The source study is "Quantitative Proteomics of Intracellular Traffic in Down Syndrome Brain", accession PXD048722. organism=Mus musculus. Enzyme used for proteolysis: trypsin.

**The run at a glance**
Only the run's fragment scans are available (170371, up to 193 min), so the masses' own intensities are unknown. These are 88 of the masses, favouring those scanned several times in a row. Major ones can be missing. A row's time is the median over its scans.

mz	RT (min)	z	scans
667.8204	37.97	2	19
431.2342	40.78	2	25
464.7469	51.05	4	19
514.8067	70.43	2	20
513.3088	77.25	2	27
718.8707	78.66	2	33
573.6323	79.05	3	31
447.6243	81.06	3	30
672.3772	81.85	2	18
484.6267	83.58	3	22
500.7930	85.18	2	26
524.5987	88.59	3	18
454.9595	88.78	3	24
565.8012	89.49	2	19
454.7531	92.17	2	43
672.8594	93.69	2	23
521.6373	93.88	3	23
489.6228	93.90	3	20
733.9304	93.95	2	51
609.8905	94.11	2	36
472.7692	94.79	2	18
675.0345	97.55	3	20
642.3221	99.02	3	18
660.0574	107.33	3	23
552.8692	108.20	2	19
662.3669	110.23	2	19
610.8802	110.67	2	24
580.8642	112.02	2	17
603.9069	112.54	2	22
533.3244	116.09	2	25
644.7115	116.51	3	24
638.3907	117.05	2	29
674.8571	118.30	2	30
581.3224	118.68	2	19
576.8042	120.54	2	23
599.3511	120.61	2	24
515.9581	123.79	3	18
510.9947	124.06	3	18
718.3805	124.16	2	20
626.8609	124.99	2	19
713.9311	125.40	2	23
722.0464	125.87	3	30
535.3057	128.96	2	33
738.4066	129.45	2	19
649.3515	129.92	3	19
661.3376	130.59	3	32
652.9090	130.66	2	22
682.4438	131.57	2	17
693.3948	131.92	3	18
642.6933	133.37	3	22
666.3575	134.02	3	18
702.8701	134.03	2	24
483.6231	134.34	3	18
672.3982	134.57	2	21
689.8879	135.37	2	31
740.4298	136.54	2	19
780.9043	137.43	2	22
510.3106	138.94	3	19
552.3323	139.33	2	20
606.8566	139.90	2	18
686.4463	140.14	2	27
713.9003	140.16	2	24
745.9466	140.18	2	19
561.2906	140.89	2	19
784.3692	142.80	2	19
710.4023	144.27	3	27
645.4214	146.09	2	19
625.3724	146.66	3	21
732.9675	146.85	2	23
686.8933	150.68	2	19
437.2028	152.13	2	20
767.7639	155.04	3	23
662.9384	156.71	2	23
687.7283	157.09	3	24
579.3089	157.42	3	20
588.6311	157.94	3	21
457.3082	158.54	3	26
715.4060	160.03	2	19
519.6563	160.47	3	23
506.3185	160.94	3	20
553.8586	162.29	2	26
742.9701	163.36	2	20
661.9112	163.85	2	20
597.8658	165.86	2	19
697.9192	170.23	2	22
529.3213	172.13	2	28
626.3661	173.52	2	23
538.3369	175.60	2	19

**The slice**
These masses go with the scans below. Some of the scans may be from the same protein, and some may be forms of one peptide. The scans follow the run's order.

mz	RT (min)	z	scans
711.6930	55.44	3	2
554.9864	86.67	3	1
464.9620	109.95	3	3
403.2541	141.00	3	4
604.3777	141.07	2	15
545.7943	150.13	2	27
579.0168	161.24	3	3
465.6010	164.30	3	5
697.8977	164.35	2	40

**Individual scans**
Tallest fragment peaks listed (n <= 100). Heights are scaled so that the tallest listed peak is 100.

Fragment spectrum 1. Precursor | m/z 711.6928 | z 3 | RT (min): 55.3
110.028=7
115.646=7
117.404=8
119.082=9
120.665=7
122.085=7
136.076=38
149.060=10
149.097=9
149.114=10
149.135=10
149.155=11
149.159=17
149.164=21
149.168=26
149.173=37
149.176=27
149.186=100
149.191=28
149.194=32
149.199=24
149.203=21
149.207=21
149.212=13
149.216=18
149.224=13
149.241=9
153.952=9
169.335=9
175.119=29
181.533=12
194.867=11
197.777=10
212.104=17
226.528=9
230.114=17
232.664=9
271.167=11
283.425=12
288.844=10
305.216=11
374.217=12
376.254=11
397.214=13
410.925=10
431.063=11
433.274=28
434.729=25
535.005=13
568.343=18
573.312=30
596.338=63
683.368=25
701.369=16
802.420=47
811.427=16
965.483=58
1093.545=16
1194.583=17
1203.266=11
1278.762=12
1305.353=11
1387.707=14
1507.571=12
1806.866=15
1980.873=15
Possible identities:
1. [TMTpro]-AGYSQGATQYTQAQQAR, very high
From: Zinc finger RNA-binding protein (Zfr, O88532)
Annotated peaks: 136.076 is immonium Y; 175.119 is y1; 212.104 is internal GAT-H2O; 230.114 is internal GAT; 305.216 is tag ion; 374.217 is y3; 376.254 is b1; 433.274 is b2; 568.343 is a3; 573.312 is y5; 596.338 is b3; 683.368 is b4; 701.369 is y6; 802.420 is y7; 811.427 is b5; 965.483 is y8; 1093.545 is y9; 1194.583 is y10

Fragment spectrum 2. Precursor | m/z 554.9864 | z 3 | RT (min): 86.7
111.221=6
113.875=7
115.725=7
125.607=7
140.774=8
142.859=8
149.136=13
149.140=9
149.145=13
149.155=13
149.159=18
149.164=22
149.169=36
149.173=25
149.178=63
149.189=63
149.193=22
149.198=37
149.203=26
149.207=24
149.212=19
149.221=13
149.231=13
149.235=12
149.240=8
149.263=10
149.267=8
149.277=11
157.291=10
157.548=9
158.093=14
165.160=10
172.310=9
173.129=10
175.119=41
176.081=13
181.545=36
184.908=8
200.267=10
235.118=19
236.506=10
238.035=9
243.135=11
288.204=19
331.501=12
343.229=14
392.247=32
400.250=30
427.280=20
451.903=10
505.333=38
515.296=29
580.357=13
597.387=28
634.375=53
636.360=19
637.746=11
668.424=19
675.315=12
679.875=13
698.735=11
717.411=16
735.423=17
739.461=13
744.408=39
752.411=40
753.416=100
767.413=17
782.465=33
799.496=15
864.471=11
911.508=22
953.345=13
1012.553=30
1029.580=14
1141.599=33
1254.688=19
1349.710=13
Possible identities:
1. [TMTpro]-SLETENAGLRLR, very high
From: Prelamin-A/C (Lmna, P48678)
Annotated peaks: 158.093 is y1-NH3; 175.119 is y1; 288.204 is y2; 343.229 is y6++; 392.247 is b1; 400.250 is y7++; 427.280 is y3-NH3; 505.333 is b2; 515.296 is y9++; 597.387 is y5-NH3; 634.375 is b3; 636.360 is y11++; 668.424 is y6-NH3; 679.875 is b10-NH3++; 717.411 is b4-H2O; 735.423 is b4; 782.465 is y7-NH3; 799.496 is y7; 864.471 is b5; 911.508 is y8-NH3; 1012.553 is y9-NH3; 1029.580 is y9; 1141.599 is y10-NH3; 1254.688 is y11-NH3

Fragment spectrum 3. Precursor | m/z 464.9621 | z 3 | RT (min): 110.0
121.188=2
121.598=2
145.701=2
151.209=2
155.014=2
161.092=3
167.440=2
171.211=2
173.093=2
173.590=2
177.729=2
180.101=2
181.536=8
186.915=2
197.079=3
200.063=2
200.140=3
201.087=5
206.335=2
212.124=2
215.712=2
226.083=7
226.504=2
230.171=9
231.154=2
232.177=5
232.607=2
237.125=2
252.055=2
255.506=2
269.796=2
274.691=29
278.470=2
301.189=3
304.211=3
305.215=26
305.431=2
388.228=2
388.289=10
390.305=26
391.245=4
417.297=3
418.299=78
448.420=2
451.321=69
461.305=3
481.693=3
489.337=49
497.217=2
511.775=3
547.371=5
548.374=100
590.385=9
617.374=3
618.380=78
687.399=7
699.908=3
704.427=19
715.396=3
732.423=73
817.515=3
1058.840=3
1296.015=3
Possible identities:
1. [TMTpro]-IAENLPK[TMTpro], high
From: Zinc finger RNA-binding protein (Zfr, O88532)
Annotated peaks: 173.093 is internal AE-CO; 201.087 is internal AE; 274.691 is y2++; 305.215 is tag ion; 390.305 is a1; 418.299 is b1; 451.321 is y1; 489.337 is b2; 548.374 is y2; 590.385 is a3; 618.380 is b3; 704.427 is a4; 715.396 is b4-NH3; 732.423 is b4

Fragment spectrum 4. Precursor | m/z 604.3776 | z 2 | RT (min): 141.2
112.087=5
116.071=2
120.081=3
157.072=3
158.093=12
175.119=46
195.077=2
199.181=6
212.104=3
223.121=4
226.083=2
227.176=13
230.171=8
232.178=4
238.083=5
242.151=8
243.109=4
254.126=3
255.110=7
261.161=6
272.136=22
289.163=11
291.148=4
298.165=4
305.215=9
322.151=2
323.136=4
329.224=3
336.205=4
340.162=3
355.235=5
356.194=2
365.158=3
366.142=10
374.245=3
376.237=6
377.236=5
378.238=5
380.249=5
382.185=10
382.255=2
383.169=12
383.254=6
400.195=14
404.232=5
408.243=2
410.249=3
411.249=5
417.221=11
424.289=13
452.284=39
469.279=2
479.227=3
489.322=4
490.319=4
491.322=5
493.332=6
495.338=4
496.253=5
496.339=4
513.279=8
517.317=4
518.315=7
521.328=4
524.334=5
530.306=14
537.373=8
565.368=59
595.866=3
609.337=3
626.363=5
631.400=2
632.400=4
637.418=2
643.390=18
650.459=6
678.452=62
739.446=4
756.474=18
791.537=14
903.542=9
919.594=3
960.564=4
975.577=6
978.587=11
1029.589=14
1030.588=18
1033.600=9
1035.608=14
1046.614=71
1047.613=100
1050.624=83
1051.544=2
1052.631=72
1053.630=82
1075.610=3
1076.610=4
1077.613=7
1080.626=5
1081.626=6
Possible identities:
1. [TMTpro]-FILIQNR, very high
From: AP-2 complex subunit sigma (Ap2s1, P62743)
Annotated peaks: 112.087 is immonium R-NH3; 120.081 is immonium F; 158.093 is y1-NH3; 175.119 is y1; 272.136 is y2-NH3; 289.163 is y2; 305.215 is tag ion; 355.235 is internal LIQ; 356.194 is internal IQN; 400.195 is y3-NH3; 417.221 is y3; 424.289 is a1; 452.284 is b1; 469.279 is internal LIQN; 513.279 is y4-NH3; 530.306 is y4; 537.373 is a2; 565.368 is b2; 595.866 is prec-NH3++; 626.363 is y5-NH3; 643.390 is y5; 650.459 is a3; 678.452 is b3; 739.446 is y6-NH3; 756.474 is y6; 791.537 is b4; 919.594 is b5

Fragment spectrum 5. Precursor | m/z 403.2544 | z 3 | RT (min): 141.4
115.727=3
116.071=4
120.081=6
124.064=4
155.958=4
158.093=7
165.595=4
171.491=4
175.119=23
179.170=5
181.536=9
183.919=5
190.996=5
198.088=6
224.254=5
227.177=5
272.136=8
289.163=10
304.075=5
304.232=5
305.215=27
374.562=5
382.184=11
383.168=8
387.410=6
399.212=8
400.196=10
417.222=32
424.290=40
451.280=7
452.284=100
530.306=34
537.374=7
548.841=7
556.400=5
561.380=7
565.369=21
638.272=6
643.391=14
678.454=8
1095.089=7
The same neutral mass as scan 4, in a different charge state and at about the same time. Recurring here: scan 4's b1, b2, b3, y1, y2, y3, y4 and y5.
Possible identities:
1. [TMTpro]-FILIQNR, very high
From: AP-2 complex subunit sigma (Ap2s1, P62743)
Annotated peaks: 120.081 is immonium F; 158.093 is y1-NH3; 175.119 is y1; 227.177 is internal IL; 272.136 is y2-NH3; 289.163 is y2; 305.215 is tag ion; 399.212 is y3-H2O; 400.196 is y3-NH3; 417.222 is y3; 424.290 is a1; 452.284 is b1; 530.306 is y4; 537.374 is a2; 565.369 is b2; 643.391 is y5; 678.454 is b3

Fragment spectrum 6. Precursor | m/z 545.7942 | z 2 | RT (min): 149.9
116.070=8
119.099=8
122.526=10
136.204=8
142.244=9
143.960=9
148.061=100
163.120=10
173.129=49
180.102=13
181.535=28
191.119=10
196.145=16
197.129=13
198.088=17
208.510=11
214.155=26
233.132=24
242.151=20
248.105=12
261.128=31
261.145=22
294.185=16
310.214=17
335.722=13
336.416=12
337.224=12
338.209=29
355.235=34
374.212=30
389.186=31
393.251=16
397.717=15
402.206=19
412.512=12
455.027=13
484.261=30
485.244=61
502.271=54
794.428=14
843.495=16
Possible identities:
1. QLLM[Oxidation]LQSLE, very high
From: AP-2 complex subunit sigma (Ap2s1, P62743)
Annotated peaks: 148.061 is y1; 214.155 is a2; 233.132 is internal LM[Oxidation]-CO; 242.151 is b2; 261.128 is internal LM[Oxidation]; 261.145 is y2; 337.224 is b3-H2O; 338.209 is b3-NH3; 355.235 is b3; 374.212 is internal LLM[Oxidation]; 389.186 is internal M[Oxidation]LQ; 484.261 is b4-H2O; 485.244 is b4-NH3; 502.271 is b4

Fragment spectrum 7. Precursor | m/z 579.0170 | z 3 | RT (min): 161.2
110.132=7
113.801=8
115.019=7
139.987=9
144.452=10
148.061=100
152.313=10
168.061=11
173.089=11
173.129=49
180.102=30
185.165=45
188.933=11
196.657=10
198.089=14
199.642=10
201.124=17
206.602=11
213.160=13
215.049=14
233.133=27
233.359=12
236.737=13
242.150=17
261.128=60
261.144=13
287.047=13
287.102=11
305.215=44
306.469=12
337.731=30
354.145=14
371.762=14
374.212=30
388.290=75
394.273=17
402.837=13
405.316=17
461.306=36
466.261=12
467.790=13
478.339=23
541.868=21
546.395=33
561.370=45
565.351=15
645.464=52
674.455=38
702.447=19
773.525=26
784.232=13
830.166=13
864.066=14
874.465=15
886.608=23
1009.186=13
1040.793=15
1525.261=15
Relative to scan 6, this peptide measures about 644.46 Da heavier. The peaks in common include scan 6's y1 and y2. Shifted by that mass: scan 6's b2 to 886.608 (b5 here).
Possible identities:
1. VLK[TMTpro]QLLM[Oxidation]LQSLE, very high
From: AP-2 complex subunit sigma (Ap2s1, P62743)
Annotated peaks: 148.061 is y1; 185.165 is a2; 213.160 is b2; 261.144 is y2; 305.215 is tag ion; 374.212 is internal LLM[Oxidation]; 565.351 is b7-NH3++; 645.464 is b3; 674.455 is internal LK[TMTpro]Q; 773.525 is b4; 886.608 is b5

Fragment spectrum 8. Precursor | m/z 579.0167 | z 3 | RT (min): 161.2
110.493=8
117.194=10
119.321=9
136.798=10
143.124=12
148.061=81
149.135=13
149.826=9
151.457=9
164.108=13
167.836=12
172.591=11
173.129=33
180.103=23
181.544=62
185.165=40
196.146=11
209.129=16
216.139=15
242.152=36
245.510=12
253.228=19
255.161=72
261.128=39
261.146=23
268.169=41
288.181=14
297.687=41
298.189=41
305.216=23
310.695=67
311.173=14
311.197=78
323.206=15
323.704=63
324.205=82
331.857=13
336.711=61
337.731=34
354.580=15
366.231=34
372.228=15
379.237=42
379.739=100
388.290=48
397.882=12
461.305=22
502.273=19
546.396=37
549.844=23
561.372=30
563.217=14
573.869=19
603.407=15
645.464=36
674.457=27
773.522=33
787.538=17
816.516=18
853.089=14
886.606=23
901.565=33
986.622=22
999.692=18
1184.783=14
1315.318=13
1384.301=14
The same precursor as scan 7 and at about the same time. Recurring here: scan 7's b3, b4, b5, y1 and y2.
Possible identities:
1. VLK[TMTpro]QLLM[Oxidation]LQSLE, high
From: AP-2 complex subunit sigma (Ap2s1, P62743)
Annotated peaks: 148.061 is y1; 185.165 is a2; 261.146 is y2; 305.216 is tag ion; 573.869 is b7++; 645.464 is b3; 773.522 is b4; 886.606 is b5; 999.692 is b6

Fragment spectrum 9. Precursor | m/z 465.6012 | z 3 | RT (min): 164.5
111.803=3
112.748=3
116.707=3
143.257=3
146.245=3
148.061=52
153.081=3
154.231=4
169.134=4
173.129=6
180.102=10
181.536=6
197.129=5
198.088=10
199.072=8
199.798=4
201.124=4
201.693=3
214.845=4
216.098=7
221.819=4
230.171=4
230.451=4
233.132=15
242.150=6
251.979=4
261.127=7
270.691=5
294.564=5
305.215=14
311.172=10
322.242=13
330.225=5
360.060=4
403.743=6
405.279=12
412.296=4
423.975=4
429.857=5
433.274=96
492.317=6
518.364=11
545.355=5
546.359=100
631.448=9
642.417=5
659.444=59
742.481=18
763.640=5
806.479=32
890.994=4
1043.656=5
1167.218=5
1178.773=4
Compared with scan 6, this peptide measures about 304.21 Da heavier. Shared peaks include scan 6's y1. Shifted by that mass: scan 6's b2 to 546.359, b3 to 659.444, b4 to 806.479.
Possible identities:
1. [TMTpro]-QLLM[Oxidation]LQSLE, very high
From: AP-2 complex subunit sigma (Ap2s1, P62743)
Annotated peaks: 148.061 is y1; 173.129 is internal SL-CO; 198.088 is internal QS-H2O; 201.124 is internal SL; 216.098 is internal QS; 233.132 is internal LM[Oxidation]-CO; 242.150 is internal LQ; 261.127 is internal LM[Oxidation]; 305.215 is tag ion; 405.279 is a1; 433.274 is b1; 518.364 is a2; 546.359 is b2; 631.448 is a3; 642.417 is b3-NH3; 659.444 is b3; 742.481 is b4-CH4SO; 806.479 is b4

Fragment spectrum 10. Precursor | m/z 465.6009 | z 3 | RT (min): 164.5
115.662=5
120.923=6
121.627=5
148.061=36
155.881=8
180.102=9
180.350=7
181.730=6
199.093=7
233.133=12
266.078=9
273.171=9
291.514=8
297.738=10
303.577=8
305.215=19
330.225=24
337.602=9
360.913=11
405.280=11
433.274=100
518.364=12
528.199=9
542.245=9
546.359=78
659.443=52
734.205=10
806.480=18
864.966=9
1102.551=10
The same precursor as scan 9 and at about the same time. Recurring here: scan 9's b1, b2, b3, b4 and y1.
Possible identities:
1. [TMTpro]-QLLM[Oxidation]LQSLE, very high
From: AP-2 complex subunit sigma (Ap2s1, P62743)
Annotated peaks: 148.061 is y1; 305.215 is tag ion; 405.280 is a1; 433.274 is b1; 518.364 is a2; 546.359 is b2; 659.443 is b3; 806.480 is b4

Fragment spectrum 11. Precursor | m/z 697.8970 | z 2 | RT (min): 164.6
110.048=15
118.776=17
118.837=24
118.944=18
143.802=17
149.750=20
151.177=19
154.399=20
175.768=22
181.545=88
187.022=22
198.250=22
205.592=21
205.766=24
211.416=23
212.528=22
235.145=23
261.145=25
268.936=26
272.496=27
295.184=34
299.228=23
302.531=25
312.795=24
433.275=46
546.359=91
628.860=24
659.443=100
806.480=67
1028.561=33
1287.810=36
The same neutral mass as scan 10, at another charge and at about the same time. Recurring here: that scan's b1, b2, b3 and b4.
Possible identities:
1. [TMTpro]-QLLM[Oxidation]LQSLE, very high
From: AP-2 complex subunit sigma (Ap2s1, P62743)
Annotated peaks: 261.145 is y2; 433.275 is b1; 546.359 is b2; 659.443 is b3; 806.480 is b4

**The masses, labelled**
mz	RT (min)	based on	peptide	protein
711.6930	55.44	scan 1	[TMTpro]-AGYSQGATQYTQAQQAR	Zfr
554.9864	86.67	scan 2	[TMTpro]-SLETENAGLRLR	Lmna
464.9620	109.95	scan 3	[TMTpro]-IAENLPK[TMTpro]	Zfr
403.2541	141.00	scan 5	[TMTpro]-FILIQNR	Ap2s1
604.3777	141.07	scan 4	[TMTpro]-FILIQNR	Ap2s1
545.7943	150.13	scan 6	QLLM[Oxidation]LQSLE	Ap2s1
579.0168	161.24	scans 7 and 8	VLK[TMTpro]QLLM[Oxidation]LQSLE	Ap2s1
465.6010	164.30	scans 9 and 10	[TMTpro]-QLLM[Oxidation]LQSLE	Ap2s1
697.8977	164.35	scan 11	[TMTpro]-QLLM[Oxidation]LQSLE	Ap2s1

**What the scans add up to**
- Scans 1 and 3: 2 peptides of Zinc finger RNA-binding protein (Zfr, O88532). These scans cover residues 192-208 and 824-830 of its 1074 residues.
- Scans 4, 5, 6, 7, 8, 9, 10 and 11: 3 peptides of AP-2 complex subunit sigma (Ap2s1, P62743). These scans cover residues 4-10 and 131-142 of its 142 residues.